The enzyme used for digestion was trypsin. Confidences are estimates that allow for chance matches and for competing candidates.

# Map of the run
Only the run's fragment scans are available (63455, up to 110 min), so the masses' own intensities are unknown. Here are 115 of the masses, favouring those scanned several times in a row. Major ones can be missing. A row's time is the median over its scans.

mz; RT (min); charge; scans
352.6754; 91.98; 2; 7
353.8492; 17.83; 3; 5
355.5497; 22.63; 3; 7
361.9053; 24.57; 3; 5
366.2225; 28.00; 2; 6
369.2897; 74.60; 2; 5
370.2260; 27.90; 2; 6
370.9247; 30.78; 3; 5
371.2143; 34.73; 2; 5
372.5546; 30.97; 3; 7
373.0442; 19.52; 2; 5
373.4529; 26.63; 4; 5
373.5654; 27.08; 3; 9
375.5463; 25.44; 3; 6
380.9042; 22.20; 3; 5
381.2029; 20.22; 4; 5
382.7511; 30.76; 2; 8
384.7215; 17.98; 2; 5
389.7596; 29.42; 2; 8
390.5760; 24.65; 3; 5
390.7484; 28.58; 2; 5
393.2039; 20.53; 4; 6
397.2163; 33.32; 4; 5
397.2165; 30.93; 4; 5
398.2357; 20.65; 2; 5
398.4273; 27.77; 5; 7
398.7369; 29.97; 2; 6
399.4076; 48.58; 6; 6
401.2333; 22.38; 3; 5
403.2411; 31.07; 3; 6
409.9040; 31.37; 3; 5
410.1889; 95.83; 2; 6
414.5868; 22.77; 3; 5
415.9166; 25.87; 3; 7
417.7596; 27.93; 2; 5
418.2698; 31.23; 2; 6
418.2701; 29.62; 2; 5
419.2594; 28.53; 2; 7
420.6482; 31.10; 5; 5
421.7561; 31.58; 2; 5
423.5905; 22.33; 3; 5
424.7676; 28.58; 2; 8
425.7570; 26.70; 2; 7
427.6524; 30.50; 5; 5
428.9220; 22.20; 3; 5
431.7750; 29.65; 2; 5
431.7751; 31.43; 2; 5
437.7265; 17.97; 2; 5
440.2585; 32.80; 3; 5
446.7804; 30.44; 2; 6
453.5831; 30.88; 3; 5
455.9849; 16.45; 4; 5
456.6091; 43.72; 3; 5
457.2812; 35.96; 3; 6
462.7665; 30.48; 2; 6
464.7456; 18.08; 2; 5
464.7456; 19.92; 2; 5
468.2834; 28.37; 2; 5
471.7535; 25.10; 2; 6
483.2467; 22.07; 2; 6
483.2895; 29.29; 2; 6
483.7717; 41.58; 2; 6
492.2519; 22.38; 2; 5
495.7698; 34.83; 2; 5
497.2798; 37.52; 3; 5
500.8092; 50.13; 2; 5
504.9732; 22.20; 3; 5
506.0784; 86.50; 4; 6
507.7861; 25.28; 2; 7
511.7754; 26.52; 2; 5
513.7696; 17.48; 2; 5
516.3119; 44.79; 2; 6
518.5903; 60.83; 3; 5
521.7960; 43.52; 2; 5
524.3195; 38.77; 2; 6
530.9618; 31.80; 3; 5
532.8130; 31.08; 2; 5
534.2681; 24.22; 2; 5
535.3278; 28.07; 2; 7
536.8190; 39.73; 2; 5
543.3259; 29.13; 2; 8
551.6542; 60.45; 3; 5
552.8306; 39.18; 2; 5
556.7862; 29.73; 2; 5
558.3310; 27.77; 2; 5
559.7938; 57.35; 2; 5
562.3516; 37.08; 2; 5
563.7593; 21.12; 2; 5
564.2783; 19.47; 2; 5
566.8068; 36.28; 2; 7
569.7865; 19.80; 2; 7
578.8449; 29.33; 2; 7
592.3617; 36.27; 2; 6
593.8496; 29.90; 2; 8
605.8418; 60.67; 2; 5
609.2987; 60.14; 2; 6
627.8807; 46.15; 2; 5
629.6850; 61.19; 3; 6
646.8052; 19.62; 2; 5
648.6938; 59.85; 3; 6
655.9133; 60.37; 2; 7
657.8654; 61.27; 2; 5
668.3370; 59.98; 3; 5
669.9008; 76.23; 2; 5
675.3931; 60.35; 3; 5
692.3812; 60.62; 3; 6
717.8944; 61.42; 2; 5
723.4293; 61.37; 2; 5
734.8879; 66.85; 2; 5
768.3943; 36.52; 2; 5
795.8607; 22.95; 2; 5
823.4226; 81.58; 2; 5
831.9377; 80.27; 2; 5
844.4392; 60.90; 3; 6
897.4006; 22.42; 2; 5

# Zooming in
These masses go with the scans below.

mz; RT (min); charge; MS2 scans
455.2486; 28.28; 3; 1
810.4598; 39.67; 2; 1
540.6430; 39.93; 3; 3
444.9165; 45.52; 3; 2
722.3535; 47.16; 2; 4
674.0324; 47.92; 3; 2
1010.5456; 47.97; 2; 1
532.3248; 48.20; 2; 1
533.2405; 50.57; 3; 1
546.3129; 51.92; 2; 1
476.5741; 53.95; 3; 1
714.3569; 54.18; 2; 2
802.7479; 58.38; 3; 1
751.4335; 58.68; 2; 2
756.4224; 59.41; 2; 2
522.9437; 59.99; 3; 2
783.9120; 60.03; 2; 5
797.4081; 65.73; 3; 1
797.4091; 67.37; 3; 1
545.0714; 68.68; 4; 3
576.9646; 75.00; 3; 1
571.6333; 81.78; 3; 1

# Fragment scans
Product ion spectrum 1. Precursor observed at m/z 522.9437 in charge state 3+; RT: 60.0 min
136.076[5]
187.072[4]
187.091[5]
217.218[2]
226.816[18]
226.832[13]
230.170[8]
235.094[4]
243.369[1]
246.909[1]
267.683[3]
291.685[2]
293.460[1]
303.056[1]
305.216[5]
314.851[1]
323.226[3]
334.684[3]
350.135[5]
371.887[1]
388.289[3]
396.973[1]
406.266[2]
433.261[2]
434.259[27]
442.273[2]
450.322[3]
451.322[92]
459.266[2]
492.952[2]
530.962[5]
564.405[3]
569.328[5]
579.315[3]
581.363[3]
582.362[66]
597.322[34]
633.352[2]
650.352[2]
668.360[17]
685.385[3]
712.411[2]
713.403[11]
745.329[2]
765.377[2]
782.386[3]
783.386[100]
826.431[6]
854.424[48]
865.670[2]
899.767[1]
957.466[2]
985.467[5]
Match: [+304.2071]-EYADAMMK[+304.2071]
Probability: 99%
Peak identities:
* 136.076 = imm. Y
* 187.072 = AD internal
* 291.685 = y2(2+)
* 305.216 = intact tag
* 350.135 = YAD internal
* 406.266 = a1
* 434.259 = b1
* 451.322 = y1
* 569.328 = a2
* 579.315 = b2-H2O
* 582.362 = y2
* 597.322 = b2
* 650.352 = b3-H2O
* 668.360 = b3
* 713.403 = y3
* 765.377 = b4-H2O
* 783.386 = b4
* 826.431 = a5
* 854.424 = b5
* 957.466 = a6
* 985.467 = b6

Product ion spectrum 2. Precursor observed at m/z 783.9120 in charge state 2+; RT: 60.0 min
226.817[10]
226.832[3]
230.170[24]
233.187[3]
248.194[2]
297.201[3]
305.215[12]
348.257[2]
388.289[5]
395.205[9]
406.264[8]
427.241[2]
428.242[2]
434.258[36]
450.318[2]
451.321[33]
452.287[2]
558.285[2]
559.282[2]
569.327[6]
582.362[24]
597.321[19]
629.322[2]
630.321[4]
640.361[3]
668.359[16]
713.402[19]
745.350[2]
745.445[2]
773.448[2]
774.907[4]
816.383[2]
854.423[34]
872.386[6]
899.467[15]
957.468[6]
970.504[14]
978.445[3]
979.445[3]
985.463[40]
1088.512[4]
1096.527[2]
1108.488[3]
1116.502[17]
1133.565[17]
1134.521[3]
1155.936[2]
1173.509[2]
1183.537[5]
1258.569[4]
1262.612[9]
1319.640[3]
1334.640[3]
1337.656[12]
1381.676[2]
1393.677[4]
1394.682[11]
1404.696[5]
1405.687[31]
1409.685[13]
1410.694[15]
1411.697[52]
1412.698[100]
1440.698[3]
Same neutral mass as scan 1, in a different charge state and at about the same time. Recurring here: that scan's b1, b2, b3, b5, b6, y1, y2 and y3.
Match: [+304.2071]-EYADAMMK[+304.2071]
Probability: 99%
Peak identities:
* 305.215 = intact tag
* 406.264 = a1
* 434.258 = b1
* 451.321 = y1
* 558.285 = y7-H2O(2+)
* 569.327 = a2
* 582.362 = y2
* 597.321 = b2
* 640.361 = a3
* 668.359 = b3
* 713.402 = y3
* 774.907 = parent-H2O(2+)
* 854.423 = b5
* 899.467 = y5
* 957.468 = a6
* 970.504 = y6
* 985.463 = b6
* 1088.512 = a7
* 1116.502 = b7
* 1133.565 = y7

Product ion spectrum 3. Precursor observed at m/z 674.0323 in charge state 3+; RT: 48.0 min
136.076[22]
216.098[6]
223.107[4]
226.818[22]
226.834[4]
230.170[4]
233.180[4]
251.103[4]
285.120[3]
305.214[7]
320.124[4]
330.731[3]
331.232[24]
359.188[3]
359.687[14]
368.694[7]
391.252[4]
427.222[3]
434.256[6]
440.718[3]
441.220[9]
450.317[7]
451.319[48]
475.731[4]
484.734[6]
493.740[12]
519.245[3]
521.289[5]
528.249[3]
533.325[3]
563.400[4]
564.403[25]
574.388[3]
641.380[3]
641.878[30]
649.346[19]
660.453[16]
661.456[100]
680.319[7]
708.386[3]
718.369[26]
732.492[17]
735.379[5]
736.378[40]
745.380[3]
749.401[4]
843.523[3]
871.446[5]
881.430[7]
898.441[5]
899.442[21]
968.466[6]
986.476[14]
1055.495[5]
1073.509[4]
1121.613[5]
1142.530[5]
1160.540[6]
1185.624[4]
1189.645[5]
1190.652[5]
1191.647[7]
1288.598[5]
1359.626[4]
Match: [+304.2071]-ESQSYSSSQAPLK[+304.2071]
Probability: 99%
Peak identities:
* 136.076 = imm. Y
* 216.098 = SQ internal
* 223.107 = SY-CO internal
* 251.103 = SY internal
* 305.214 = intact tag
* 331.232 = y3(2+)
* 434.256 = b1
* 451.319 = y1
* 521.289 = b2
* 564.403 = y2
* 649.346 = b3
* 661.456 = y3
* 708.386 = a4
* 718.369 = b4-H2O
* 732.492 = y4
* 736.378 = b4
* 843.523 = y5-NH3
* 871.446 = a5
* 881.430 = b5-H2O
* 899.442 = b5
* 968.466 = b6-H2O
* 986.476 = b6
* 1055.495 = b7-H2O
* 1073.509 = b7
* 1142.530 = b8-H2O
* 1160.540 = b8
* 1288.598 = b9
* 1359.626 = b10

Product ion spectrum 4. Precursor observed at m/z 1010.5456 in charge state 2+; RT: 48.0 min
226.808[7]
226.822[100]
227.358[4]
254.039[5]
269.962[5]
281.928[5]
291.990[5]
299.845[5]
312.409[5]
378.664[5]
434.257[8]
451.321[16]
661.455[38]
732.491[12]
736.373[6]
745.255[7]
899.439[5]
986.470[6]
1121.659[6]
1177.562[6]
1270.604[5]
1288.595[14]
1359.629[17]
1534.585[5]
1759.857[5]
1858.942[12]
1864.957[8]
Same neutral mass as scan 3, in a different charge state and at about the same time. Recurring here: that scan's b4, b5, b6, b9, b10, y1, y3 and y4.
Match: [+304.2071]-ESQSYSSSQAPLK[+304.2071]
Probability: 99%
Peak identities:
* 434.257 = b1
* 451.321 = y1
* 661.455 = y3
* 732.491 = y4
* 736.373 = b4
* 899.439 = b5
* 986.470 = b6
* 1121.659 = y8
* 1288.595 = b9
* 1359.629 = b10

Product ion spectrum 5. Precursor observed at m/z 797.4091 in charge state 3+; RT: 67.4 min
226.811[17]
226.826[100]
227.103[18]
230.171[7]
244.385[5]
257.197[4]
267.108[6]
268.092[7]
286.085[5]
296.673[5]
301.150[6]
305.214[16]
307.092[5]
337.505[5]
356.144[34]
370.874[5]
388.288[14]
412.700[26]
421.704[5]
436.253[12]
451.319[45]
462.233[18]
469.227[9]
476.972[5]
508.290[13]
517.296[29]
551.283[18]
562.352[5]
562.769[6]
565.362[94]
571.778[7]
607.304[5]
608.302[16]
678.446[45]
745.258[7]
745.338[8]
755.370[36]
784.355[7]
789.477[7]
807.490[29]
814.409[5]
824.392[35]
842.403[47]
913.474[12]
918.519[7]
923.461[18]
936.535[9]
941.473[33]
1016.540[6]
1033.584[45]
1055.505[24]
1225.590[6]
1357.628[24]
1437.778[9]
Match: [+304.2071]-MN[+0.9840]GFSVNSTNPEEINK[+304.2071]
Probability: 99%
Peak identities:
* 227.103 = PE internal
* 301.150 = SVN internal
* 305.214 = intact tag
* 356.144 = PEE internal
* 436.253 = b1
* 451.319 = y1
* 469.227 = PEEI internal
* 508.290 = y6-H2O(2+)
* 517.296 = y6(2+)
* 551.283 = b2
* 565.362 = y2
* 608.302 = b3
* 678.446 = y3
* 755.370 = b4
* 789.477 = y4-H2O
* 807.490 = y4
* 814.409 = a5
* 824.392 = b5-H2O
* 842.403 = b5
* 913.474 = a6
* 918.519 = y5-H2O
* 923.461 = b6-H2O
* 936.535 = y5
* 941.473 = b6
* 1033.584 = y6
* 1055.505 = b7
* 1225.590 = b9-H2O
* 1357.628 = b10

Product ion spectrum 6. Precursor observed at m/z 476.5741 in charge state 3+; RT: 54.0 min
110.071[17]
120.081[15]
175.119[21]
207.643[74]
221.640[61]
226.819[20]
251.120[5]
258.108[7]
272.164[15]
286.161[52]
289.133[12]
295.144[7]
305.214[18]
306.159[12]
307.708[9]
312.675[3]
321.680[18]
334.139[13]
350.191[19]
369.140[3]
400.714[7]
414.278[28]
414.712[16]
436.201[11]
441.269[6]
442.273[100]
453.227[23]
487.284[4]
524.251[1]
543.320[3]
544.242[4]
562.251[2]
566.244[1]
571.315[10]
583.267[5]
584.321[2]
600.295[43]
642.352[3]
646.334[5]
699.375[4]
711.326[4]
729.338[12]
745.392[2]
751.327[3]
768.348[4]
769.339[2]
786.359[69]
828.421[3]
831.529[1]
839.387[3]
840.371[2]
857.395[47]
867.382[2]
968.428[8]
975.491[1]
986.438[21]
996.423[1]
Match: [+304.2071]-HEAGEFFMR
Probability: 99%
Peak identities:
* 110.071 = imm. H
* 120.081 = imm. F
* 175.119 = y1
* 221.640 = b1(2+)
* 258.108 = EAG internal
* 286.161 = b2(2+)
* 289.133 = y2-NH3
* 295.144 = FF internal
* 305.214 = intact tag
* 306.159 = y2
* 312.675 = b3-H2O(2+)
* 321.680 = b3(2+)
* 334.139 = GEF internal
* 350.191 = b4(2+)
* 414.278 = a1
* 414.712 = b5(2+)
* 436.201 = y3-NH3
* 442.273 = b1
* 453.227 = y3
* 543.320 = a2
* 571.315 = b2
* 583.267 = y4-NH3
* 600.295 = y4
* 642.352 = b3
* 699.375 = b4
* 711.326 = y5-H2O
* 729.338 = y5
* 768.348 = y6-H2O
* 769.339 = y6-NH3
* 786.359 = y6
* 828.421 = b5
* 839.387 = y7-H2O
* 840.371 = y7-NH3
* 857.395 = y7
* 968.428 = y8-H2O
* 975.491 = b6
* 986.438 = y8

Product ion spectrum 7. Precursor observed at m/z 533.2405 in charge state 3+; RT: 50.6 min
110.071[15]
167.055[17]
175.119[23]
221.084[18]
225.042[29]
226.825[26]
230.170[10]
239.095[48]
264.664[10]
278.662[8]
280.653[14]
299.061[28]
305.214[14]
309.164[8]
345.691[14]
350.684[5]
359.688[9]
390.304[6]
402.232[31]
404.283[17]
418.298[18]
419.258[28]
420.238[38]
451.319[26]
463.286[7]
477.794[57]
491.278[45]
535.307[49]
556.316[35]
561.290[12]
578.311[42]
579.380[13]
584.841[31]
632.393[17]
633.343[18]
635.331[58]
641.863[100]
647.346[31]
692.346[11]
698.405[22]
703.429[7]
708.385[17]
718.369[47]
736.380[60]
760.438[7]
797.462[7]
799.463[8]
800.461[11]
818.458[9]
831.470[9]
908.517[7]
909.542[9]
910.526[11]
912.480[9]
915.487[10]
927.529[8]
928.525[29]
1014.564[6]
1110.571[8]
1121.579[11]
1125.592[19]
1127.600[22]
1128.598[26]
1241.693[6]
Match: no peptide assigned

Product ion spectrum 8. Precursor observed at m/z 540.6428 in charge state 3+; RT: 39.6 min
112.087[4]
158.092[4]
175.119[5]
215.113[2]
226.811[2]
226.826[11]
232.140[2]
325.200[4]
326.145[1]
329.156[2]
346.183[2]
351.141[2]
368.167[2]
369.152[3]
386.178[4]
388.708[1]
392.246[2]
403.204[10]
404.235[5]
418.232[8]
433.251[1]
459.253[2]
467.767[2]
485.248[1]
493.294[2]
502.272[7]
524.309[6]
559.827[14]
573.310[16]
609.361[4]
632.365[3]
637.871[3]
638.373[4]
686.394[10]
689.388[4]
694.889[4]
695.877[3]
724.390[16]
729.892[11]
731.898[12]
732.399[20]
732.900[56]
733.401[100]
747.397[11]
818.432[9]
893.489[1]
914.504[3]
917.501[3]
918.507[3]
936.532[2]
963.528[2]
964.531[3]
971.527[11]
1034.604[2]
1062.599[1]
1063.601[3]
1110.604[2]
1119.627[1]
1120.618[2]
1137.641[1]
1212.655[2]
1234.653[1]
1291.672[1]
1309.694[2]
Match: [+304.2071]-STRGEVLAVGNGR
Probability: 99%
Peak identities:
* 112.087 = imm. R-NH3
* 158.092 = y1-NH3
* 175.119 = y1
* 215.113 = y2-NH3
* 232.140 = y2
* 325.200 = b3(2+)
* 329.156 = y3-NH3
* 346.183 = y3
* 386.178 = y4-NH3
* 392.246 = b1
* 403.204 = y4
* 418.232 = b5(2+)
* 459.253 = b6-NH3(2+)
* 467.767 = b6(2+)
* 485.248 = y5-NH3
* 493.294 = b2
* 502.272 = y5
* 524.309 = b7(2+)
* 559.827 = b8(2+)
* 573.310 = y6
* 609.361 = b9(2+)
* 632.365 = b3-NH3
* 637.871 = b10(2+)
* 638.373 = b10(2+) iso1
* 686.394 = y7
* 689.388 = b4-NH3
* 694.889 = b11(2+)
* 818.432 = b5-NH3
* 914.504 = y9
* 917.501 = b6-NH3
* 918.507 = b6-NH3 iso1
* 971.527 = y10
* 1110.604 = y11-NH3

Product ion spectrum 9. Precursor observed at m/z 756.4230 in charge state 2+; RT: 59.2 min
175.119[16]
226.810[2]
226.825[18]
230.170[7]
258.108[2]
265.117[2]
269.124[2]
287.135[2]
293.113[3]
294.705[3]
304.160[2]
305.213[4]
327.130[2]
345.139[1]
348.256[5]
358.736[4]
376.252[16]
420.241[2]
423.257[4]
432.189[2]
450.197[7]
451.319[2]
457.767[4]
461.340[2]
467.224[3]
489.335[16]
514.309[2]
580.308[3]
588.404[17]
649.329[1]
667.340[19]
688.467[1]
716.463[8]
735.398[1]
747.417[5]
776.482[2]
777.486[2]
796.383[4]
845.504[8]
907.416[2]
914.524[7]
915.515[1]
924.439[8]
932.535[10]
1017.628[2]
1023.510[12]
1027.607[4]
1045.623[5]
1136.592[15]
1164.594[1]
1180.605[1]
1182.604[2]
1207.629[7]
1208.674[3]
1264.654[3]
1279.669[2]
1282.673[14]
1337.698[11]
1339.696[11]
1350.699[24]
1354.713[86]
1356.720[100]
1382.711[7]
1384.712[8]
Match: [+304.2071]-ALVQESIYER
Probability: 99%
Peak identities:
* 175.119 = y1
* 287.135 = y2-NH3
* 304.160 = y2
* 305.213 = intact tag
* 327.130 = QES-H2O internal
* 345.139 = QES internal
* 348.256 = a1
* 376.252 = b1
* 450.197 = y3-NH3
* 461.340 = a2
* 467.224 = y3
* 489.335 = b2
* 580.308 = y4
* 588.404 = b3
* 649.329 = y5-H2O
* 667.340 = y5
* 688.467 = a4
* 716.463 = b4
* 747.417 = parent-H2O(2+)
* 796.383 = y6
* 845.504 = b5
* 907.416 = y7-NH3
* 914.524 = b6-H2O
* 915.515 = b6-NH3
* 924.439 = y7
* 932.535 = b6
* 1017.628 = a7
* 1023.510 = y8
* 1027.607 = b7-H2O
* 1045.623 = b7
* 1136.592 = y9
* 1208.674 = b8

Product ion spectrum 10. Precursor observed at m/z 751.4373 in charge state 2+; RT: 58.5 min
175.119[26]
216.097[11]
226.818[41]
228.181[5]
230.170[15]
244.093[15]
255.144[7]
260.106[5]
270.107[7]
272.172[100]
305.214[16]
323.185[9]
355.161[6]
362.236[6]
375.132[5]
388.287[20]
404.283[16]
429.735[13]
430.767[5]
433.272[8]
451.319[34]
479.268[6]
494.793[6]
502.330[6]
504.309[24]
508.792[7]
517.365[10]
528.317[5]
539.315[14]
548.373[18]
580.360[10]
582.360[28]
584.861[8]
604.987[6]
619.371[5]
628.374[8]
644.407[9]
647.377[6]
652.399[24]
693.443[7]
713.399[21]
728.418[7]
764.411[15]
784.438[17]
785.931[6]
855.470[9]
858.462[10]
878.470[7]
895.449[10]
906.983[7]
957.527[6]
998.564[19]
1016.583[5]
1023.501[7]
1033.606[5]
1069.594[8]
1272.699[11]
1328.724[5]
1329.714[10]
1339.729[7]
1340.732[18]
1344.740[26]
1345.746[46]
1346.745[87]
Match: [+304.2071]-GAAPQEVVSAIR
Probability: 90%
Peak identities:
* 175.119 = y1
* 305.214 = intact tag
* 362.236 = b1
* 433.272 = b2
* 504.309 = b3
* 528.317 = y5-NH3
* 644.407 = y6
* 858.462 = b6
* 957.527 = b7
* 998.564 = y9
* 1069.594 = y10

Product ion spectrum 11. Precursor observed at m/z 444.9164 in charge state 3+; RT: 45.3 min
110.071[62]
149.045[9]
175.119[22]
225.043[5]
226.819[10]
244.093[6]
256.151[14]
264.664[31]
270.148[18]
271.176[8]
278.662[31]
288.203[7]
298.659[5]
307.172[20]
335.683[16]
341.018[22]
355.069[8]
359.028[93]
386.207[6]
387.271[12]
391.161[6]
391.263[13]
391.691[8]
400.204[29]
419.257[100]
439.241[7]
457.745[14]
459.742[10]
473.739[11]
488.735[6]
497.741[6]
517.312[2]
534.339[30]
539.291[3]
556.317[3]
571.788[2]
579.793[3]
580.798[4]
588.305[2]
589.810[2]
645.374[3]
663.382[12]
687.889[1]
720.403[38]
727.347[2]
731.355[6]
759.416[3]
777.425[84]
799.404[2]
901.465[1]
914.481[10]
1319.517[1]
Match: [+304.2071]-NHGGEFVLR
Probability: 99%
Peak identities:
* 110.071 = imm. H
* 175.119 = y1
* 244.093 = GGE internal
* 270.148 = b2-NH3(2+)
* 271.176 = y2-NH3
* 278.662 = b2(2+)
* 288.203 = y2
* 298.659 = b3-NH3(2+)
* 307.172 = b3(2+)
* 335.683 = b4(2+)
* 387.271 = y3
* 391.161 = GGEF internal
* 391.263 = a1
* 391.691 = b5-NH3(2+)
* 400.204 = b5(2+)
* 419.257 = b1
* 439.241 = parent-NH3(3+)
* 457.745 = y8(2+)
* 473.739 = b6(2+)
* 517.312 = y4-NH3
* 534.339 = y4
* 539.291 = b2-NH3
* 556.317 = b2
* 645.374 = y5-H2O
* 663.382 = y5
* 720.403 = y6
* 759.416 = y7-H2O
* 777.425 = y7
* 799.404 = b5
* 914.481 = y8

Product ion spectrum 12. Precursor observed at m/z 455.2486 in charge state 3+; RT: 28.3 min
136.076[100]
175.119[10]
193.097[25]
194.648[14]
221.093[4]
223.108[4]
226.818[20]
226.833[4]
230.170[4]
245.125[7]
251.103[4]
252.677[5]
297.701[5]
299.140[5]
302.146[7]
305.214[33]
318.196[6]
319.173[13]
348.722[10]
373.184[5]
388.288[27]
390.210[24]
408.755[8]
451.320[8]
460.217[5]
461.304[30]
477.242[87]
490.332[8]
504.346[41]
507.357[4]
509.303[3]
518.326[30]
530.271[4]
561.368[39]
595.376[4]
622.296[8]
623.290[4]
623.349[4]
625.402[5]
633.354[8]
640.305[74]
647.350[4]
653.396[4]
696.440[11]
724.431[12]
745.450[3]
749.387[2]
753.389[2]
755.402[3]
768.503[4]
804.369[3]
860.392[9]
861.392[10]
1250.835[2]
Match: AK[+304.2071]GYYSAGSR
Probability: 99%
Peak identities:
* 136.076 = imm. Y
* 175.119 = y1
* 193.097 = GY-CO internal
* 221.093 = GY internal
* 223.108 = YS-CO internal
* 245.125 = y2-NH3
* 251.103 = YS internal
* 252.677 = b2(2+)
* 302.146 = y3-NH3
* 305.214 = intact tag
* 319.173 = y3
* 373.184 = y4-NH3
* 390.210 = y4
* 460.217 = y5-NH3
* 477.242 = y5
* 490.332 = K[+304.2071]G internal
* 504.346 = b2
* 561.368 = b3
* 622.296 = y6-H2O
* 640.305 = y6
* 653.396 = K[+304.2071]GY internal
* 696.440 = a4
* 724.431 = b4
* 860.392 = y8
* 861.392 = y8 iso1

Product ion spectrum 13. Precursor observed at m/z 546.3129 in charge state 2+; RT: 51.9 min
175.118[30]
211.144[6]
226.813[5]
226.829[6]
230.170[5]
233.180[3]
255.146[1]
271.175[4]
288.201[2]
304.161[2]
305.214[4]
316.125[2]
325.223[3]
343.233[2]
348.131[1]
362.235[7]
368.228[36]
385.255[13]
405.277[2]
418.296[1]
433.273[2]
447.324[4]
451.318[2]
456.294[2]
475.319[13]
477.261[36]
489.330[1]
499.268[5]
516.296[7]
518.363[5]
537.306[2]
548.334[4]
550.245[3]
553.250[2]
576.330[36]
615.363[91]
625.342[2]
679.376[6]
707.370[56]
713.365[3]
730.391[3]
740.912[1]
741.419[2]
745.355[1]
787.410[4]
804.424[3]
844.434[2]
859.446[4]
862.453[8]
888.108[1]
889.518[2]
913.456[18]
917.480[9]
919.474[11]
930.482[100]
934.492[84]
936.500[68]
Match: [+304.2071]-GDVMPIR
Probability: 99%
Peak identities:
* 175.118 = y1
* 211.144 = PI internal
* 271.175 = y2-NH3
* 288.201 = y2
* 305.214 = intact tag
* 362.235 = b1
* 368.228 = y3-NH3
* 385.255 = y3
* 477.261 = b2
* 499.268 = y4-NH3
* 516.296 = y4
* 537.306 = parent-H2O(2+)
* 548.334 = a3
* 576.330 = b3
* 615.363 = y5
* 679.376 = a4
* 707.370 = b4
* 713.365 = y6-NH3
* 730.391 = y6
* 804.424 = b5

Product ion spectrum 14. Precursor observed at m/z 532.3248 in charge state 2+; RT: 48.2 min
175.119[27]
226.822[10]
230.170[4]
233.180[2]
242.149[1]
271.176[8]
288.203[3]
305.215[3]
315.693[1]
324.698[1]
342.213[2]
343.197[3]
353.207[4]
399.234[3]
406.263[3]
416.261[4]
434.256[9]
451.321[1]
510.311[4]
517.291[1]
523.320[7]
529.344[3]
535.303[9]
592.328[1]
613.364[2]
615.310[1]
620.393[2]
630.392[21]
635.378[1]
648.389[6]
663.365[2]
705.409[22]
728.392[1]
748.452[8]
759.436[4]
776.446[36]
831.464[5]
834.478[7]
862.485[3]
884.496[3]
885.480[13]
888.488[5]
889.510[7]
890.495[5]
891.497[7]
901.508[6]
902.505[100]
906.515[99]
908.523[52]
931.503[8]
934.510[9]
Match: [+304.2071]-ETLGAIR
Probability: 95%
Peak identities:
* 175.119 = y1
* 242.149 = LGA internal
* 271.176 = y2-NH3
* 288.203 = y2
* 305.215 = intact tag
* 342.213 = y3-NH3
* 343.197 = TLGA internal
* 399.234 = y4-NH3
* 406.263 = a1
* 416.261 = y4
* 434.256 = b1
* 517.291 = b2-H2O
* 523.320 = parent-H2O(2+)
* 529.344 = y5
* 535.303 = b2
* 613.364 = y6-NH3
* 620.393 = a3
* 630.392 = y6
* 648.389 = b3
* 705.409 = b4
* 748.452 = a5
* 776.446 = b5

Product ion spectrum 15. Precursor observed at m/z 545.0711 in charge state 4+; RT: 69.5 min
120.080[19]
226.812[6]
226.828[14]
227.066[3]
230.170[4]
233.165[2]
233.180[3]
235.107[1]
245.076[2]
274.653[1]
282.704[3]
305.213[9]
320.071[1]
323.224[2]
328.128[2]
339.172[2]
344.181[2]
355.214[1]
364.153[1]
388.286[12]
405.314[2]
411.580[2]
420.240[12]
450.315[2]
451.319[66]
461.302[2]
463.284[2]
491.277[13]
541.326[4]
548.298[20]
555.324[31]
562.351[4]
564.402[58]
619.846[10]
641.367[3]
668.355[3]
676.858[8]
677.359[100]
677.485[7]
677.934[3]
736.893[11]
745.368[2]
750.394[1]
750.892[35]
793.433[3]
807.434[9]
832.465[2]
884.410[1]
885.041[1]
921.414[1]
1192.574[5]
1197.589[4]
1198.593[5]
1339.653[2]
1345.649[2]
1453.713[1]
Match: [+304.2071]-DAGEK[+304.2071]EDFLLK[+304.2071]
Probability: 99%
Peak identities:
* 120.080 = imm. F
* 227.066 = ED-H2O internal
* 245.076 = ED internal
* 282.704 = y2(2+)
* 305.213 = intact tag
* 420.240 = b1
* 451.319 = y1
* 463.284 = a2
* 491.277 = b2
* 548.298 = b3
* 555.324 = b5(2+)
* 562.351 = EK[+304.2071] internal
* 564.402 = y2
* 619.846 = b6(2+)
* 668.355 = b7-H2O(2+)
* 677.359 = b7(2+)
* 677.485 = y3
* 750.892 = b8(2+)
* 807.434 = b9(2+)

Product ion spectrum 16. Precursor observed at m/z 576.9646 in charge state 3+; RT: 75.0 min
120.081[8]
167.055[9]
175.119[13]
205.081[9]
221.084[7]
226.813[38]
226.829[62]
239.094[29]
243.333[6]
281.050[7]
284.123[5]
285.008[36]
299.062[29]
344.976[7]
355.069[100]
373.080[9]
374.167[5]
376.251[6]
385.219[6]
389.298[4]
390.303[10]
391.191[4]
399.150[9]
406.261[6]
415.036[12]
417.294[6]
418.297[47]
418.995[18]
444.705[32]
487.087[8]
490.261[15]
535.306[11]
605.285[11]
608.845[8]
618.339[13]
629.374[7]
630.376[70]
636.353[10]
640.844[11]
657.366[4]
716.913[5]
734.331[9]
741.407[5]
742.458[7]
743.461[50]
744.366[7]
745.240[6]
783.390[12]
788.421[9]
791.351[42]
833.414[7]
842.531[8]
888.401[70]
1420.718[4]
Match: [+304.2071]-TETM[+15.9949]ILRDPFDA
Probability: 90%
Peak identities:
* 120.081 = imm. F
* 205.081 = y2
* 406.261 = b1
* 535.306 = b2
* 618.339 = b3-H2O
* 636.353 = b3
* 640.844 = b8(2+)
* 783.390 = b4
* 833.414 = y7
Likely also present: [+304.2071]-LPDLVPGEDVTDR (3+, m/z 577.31): y1 175.119, y3 391.191, y4 490.261, y5 605.285, b3 630.376, y6 734.331, b4 743.461, y7 791.351, b5 842.531, y8 888.401

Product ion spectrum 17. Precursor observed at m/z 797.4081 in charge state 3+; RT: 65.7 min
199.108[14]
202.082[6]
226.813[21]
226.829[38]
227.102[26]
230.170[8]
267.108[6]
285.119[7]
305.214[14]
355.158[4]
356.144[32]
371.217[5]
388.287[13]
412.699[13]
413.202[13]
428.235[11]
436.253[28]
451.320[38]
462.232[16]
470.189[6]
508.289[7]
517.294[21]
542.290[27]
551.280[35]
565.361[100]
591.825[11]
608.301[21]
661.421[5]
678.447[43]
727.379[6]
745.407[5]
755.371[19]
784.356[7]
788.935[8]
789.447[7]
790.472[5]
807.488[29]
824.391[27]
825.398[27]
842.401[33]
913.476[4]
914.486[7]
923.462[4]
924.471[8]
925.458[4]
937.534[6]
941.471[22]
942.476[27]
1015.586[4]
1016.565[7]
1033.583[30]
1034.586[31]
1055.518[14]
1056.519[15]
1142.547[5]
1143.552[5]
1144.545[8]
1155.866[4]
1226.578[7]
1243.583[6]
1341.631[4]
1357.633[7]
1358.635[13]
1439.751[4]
Same precursor as scan 5, but 2 min earlier. Shared peaks include that scan's b7, b10, y1, y2, y3, y4, y6 and y6(2+).
Match: [+304.2071]-MN[+0.9840]GFSVNSTNPEEINK[+304.2071]
Probability: 99%
Peak identities:
* 199.108 = PE-CO internal
* 202.082 = NS internal
* 227.102 = PE internal
* 305.214 = intact tag
* 356.144 = PEE internal
* 436.253 = b1
* 451.320 = y1
* 470.189 = NPEE internal
* 508.289 = y6-H2O(2+)
* 517.294 = y6(2+)
* 551.280 = b2
* 565.361 = y2
* 608.301 = b3
* 661.421 = y3-NH3
* 678.447 = y3
* 727.379 = a4
* 755.371 = b4
* 807.488 = y4
* 824.391 = b5-H2O
* 825.398 = b5-H2O iso1
* 842.401 = b5
* 913.476 = a6
* 923.462 = b6-H2O
* 941.471 = b6
* 1016.565 = y6-NH3
* 1033.583 = y6
* 1034.586 = y6 iso1
* 1055.518 = b7
* 1056.519 = b7 iso1
* 1142.547 = b8
* 1143.552 = b8 iso1
* 1144.545 = b8 iso2
* 1243.583 = b9
* 1357.633 = b10

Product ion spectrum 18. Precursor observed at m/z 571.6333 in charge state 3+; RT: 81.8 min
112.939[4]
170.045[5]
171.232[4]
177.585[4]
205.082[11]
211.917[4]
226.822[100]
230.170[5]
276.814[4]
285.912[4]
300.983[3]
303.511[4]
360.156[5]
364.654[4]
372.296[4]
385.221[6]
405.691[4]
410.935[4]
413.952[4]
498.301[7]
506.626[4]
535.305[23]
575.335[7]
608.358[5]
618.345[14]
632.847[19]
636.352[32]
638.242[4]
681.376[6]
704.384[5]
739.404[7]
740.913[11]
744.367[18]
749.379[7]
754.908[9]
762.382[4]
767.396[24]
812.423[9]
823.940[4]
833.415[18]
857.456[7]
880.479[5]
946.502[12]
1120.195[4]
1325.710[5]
Against scan 16, this peptide measures about 15.99 Da lighter. Shared peaks include that scan's b2, b3, y2 and y7. Shifted by that mass, divided by the ion's charge: that scan's b4 to 767.396, b8(2+) to 632.847.
Match: [+304.2071]-TETMILRDPFDA
Probability: 99%
Peak identities:
* 205.082 = y2
* 360.156 = DPF internal
* 385.221 = LRD internal
* 498.301 = ILRD internal
* 535.305 = b2
* 575.335 = b7(2+)
* 608.358 = a3
* 618.345 = b3-H2O
* 632.847 = b8(2+)
* 636.352 = b3
* 681.376 = b9(2+)
* 749.379 = b4-H2O
* 754.908 = b10(2+)
* 767.396 = b4
* 812.423 = b11(2+)
* 833.415 = y7
* 880.479 = b5
* 946.502 = y8

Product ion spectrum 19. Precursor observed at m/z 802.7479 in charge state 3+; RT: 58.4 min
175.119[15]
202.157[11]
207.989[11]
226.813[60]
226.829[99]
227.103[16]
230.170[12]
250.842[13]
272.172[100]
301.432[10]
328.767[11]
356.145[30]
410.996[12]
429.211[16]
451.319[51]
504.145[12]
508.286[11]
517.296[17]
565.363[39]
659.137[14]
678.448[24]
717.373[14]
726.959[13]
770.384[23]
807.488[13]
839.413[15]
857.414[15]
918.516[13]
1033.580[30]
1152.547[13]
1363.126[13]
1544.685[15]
Match: [+304.2071]-M[+15.9949]NGFSVNSTNPEEINK[+304.2071] via the M+1 peak
Probability: 90%
Peak identities:
* 356.145 = PEE internal
* 451.319 = y1
* 508.286 = y6-H2O(2+)
* 517.296 = y6(2+)
* 565.363 = y2
* 678.448 = y3
* 770.384 = b4
* 807.488 = y4
* 857.414 = b5
* 918.516 = y5-H2O
* 1033.580 = y6

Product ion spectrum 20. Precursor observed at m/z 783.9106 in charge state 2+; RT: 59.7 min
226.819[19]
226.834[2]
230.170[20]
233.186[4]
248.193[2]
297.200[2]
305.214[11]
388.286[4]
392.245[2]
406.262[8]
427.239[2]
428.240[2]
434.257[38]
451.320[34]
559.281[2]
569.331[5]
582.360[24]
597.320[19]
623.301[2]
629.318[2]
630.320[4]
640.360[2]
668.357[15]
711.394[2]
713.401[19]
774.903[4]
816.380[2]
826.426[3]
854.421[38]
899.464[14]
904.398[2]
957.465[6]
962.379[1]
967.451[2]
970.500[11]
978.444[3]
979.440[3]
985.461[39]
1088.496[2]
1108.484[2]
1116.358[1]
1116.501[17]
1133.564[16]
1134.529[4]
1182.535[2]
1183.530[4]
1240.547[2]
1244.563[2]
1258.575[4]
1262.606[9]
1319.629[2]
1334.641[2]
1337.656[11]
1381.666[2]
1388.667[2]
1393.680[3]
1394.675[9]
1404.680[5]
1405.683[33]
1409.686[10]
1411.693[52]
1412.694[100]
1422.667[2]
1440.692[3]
Same neutral mass as scan 1, in a different charge state and at about the same time. Shared peaks include scan 1's b1, b2, b3, b5, b6, y1, y2 and y3.
Match: [+304.2071]-EYADAMMK[+304.2071]
Probability: 99%
Peak identities:
* 305.214 = intact tag
* 406.262 = a1
* 434.257 = b1
* 451.320 = y1
* 582.360 = y2
* 597.320 = b2
* 640.360 = a3
* 668.357 = b3
* 713.401 = y3
* 774.903 = parent-H2O(2+)
* 826.426 = a5
* 854.421 = b5
* 899.464 = y5
* 957.465 = a6
* 967.451 = b6-H2O
* 970.500 = y6
* 985.461 = b6
* 1116.501 = b7
* 1133.564 = y7

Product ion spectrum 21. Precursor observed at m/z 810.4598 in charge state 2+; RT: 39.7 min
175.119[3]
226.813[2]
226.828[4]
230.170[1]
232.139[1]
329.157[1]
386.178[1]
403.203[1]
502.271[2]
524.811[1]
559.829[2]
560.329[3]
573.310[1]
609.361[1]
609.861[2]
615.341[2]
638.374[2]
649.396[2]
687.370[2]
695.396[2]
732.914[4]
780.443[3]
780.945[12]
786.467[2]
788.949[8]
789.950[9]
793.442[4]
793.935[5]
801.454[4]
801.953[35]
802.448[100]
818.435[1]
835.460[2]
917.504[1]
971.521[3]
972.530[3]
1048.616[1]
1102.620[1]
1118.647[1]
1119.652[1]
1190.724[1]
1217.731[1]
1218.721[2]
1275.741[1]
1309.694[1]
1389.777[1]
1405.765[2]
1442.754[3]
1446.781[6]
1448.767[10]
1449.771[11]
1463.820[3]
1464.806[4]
The same neutral mass as scan 8, at another charge and at about the same time. Recurring here: that scan's b8(2+), b9(2+), y1, y2, y4, y5, y6 and y10.
Match: [+304.2071]-STRGEVLAVGNGR
Probability: 99%
Peak identities:
* 175.119 = y1
* 232.139 = y2
* 329.157 = y3-NH3
* 386.178 = y4-NH3
* 403.203 = y4
* 502.271 = y5
* 559.829 = b8(2+)
* 573.310 = y6
* 609.361 = b9(2+)
* 649.396 = b3
* 801.454 = parent-H2O(2+)
* 801.953 = parent-NH3(2+)
* 818.435 = b5-NH3
* 835.460 = b5
* 917.504 = b6-NH3
* 971.521 = y10
* 972.530 = y10 iso1
* 1118.647 = b8
* 1119.652 = b8 iso1
* 1217.731 = b9

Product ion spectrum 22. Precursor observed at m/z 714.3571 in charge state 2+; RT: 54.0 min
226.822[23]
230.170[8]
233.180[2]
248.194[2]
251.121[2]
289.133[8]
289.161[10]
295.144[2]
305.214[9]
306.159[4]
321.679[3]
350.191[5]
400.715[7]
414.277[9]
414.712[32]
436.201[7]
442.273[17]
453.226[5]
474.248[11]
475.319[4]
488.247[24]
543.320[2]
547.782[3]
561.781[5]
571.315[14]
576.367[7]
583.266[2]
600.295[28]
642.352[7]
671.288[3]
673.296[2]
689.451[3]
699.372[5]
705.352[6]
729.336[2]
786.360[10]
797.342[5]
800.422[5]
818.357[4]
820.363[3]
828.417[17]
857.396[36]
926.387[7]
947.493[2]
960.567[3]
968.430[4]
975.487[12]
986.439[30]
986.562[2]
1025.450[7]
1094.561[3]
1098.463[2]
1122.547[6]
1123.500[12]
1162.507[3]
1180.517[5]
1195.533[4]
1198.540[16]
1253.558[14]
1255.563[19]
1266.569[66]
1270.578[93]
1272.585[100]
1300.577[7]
The same neutral mass as scan 6, at another charge and at about the same time. Shared peaks include scan 6's b6, y2, y3, y4, y5, y6, y7 and y8.
Match: [+304.2071]-HEAGEFFMR
Probability: 99%
Peak identities:
* 289.133 = y2-NH3
* 305.214 = intact tag
* 306.159 = y2
* 350.191 = b4(2+)
* 414.277 = a1
* 414.712 = b5(2+)
* 436.201 = y3-NH3
* 442.273 = b1
* 453.226 = y3
* 488.247 = b6(2+)
* 543.320 = a2
* 561.781 = b7(2+)
* 571.315 = b2
* 583.266 = y4-NH3
* 600.295 = y4
* 642.352 = b3
* 699.372 = b4
* 705.352 = parent-H2O(2+)
* 729.336 = y5
* 786.360 = y6
* 800.422 = a5
* 828.417 = b5
* 857.396 = y7
* 947.493 = a6
* 968.430 = y8-H2O
* 975.487 = b6
* 986.439 = y8
* 1094.561 = a7
* 1122.547 = b7

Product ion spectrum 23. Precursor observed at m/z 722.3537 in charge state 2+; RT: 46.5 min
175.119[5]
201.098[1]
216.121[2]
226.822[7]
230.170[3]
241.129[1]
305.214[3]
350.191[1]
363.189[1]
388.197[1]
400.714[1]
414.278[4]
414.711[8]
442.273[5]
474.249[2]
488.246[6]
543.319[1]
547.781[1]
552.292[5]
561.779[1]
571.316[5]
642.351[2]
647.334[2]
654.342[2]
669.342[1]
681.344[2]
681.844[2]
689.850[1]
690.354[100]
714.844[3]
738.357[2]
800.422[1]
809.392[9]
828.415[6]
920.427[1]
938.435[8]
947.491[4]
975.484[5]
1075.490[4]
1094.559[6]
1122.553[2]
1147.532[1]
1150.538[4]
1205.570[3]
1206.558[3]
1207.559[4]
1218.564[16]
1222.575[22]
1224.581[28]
Relative to scan 6, this peptide measures about 15.99 Da heavier. Recurring here: scan 6's b1, b2, b3, b4(2+), b5, b5(2+), b6 and y1.
Match: [+304.2071]-HEAGEFFM[+15.9949]R
Probability: 99%
Peak identities:
* 175.119 = y1
* 305.214 = intact tag
* 350.191 = b4(2+)
* 414.278 = a1
* 414.711 = b5(2+)
* 442.273 = b1
* 488.246 = b6(2+)
* 543.319 = a2
* 552.292 = y4-CH4SO
* 561.779 = b7(2+)
* 571.316 = b2
* 642.351 = b3
* 690.354 = parent-CH4SO(2+)
* 738.357 = y6-CH4SO
* 800.422 = a5
* 809.392 = y7-CH4SO
* 828.415 = b5
* 938.435 = y8-CH4SO
* 947.491 = a6
* 975.484 = b6
* 1094.559 = a7
* 1122.553 = b7

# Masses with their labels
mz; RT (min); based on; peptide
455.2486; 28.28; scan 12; AK[+304.2071]GYYSAGSR
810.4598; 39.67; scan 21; [+304.2071]-STRGEVLAVGNGR
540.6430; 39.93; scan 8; [+304.2071]-STRGEVLAVGNGR
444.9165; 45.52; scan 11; [+304.2071]-NHGGEFVLR
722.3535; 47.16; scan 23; [+304.2071]-HEAGEFFM[+15.9949]R
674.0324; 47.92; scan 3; [+304.2071]-ESQSYSSSQAPLK[+304.2071]
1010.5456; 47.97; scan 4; [+304.2071]-ESQSYSSSQAPLK[+304.2071]
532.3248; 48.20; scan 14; [+304.2071]-ETLGAIR
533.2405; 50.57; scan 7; unknown
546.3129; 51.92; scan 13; [+304.2071]-GDVMPIR
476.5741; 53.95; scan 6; [+304.2071]-HEAGEFFMR
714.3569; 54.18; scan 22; [+304.2071]-HEAGEFFMR
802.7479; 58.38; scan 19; [+304.2071]-M[+15.9949]NGFSVNSTNPEEINK[+304.2071] via the M+1 peak
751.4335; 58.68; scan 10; [+304.2071]-GAAPQEVVSAIR
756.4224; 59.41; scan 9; [+304.2071]-ALVQESIYER
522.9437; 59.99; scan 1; [+304.2071]-EYADAMMK[+304.2071]
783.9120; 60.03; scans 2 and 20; [+304.2071]-EYADAMMK[+304.2071]
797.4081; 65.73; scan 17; [+304.2071]-MN[+0.9840]GFSVNSTNPEEINK[+304.2071]
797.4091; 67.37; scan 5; [+304.2071]-MN[+0.9840]GFSVNSTNPEEINK[+304.2071]
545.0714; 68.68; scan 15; [+304.2071]-DAGEK[+304.2071]EDFLLK[+304.2071]
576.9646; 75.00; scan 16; [+304.2071]-TETM[+15.9949]ILRDPFDA
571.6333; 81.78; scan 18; [+304.2071]-TETMILRDPFDA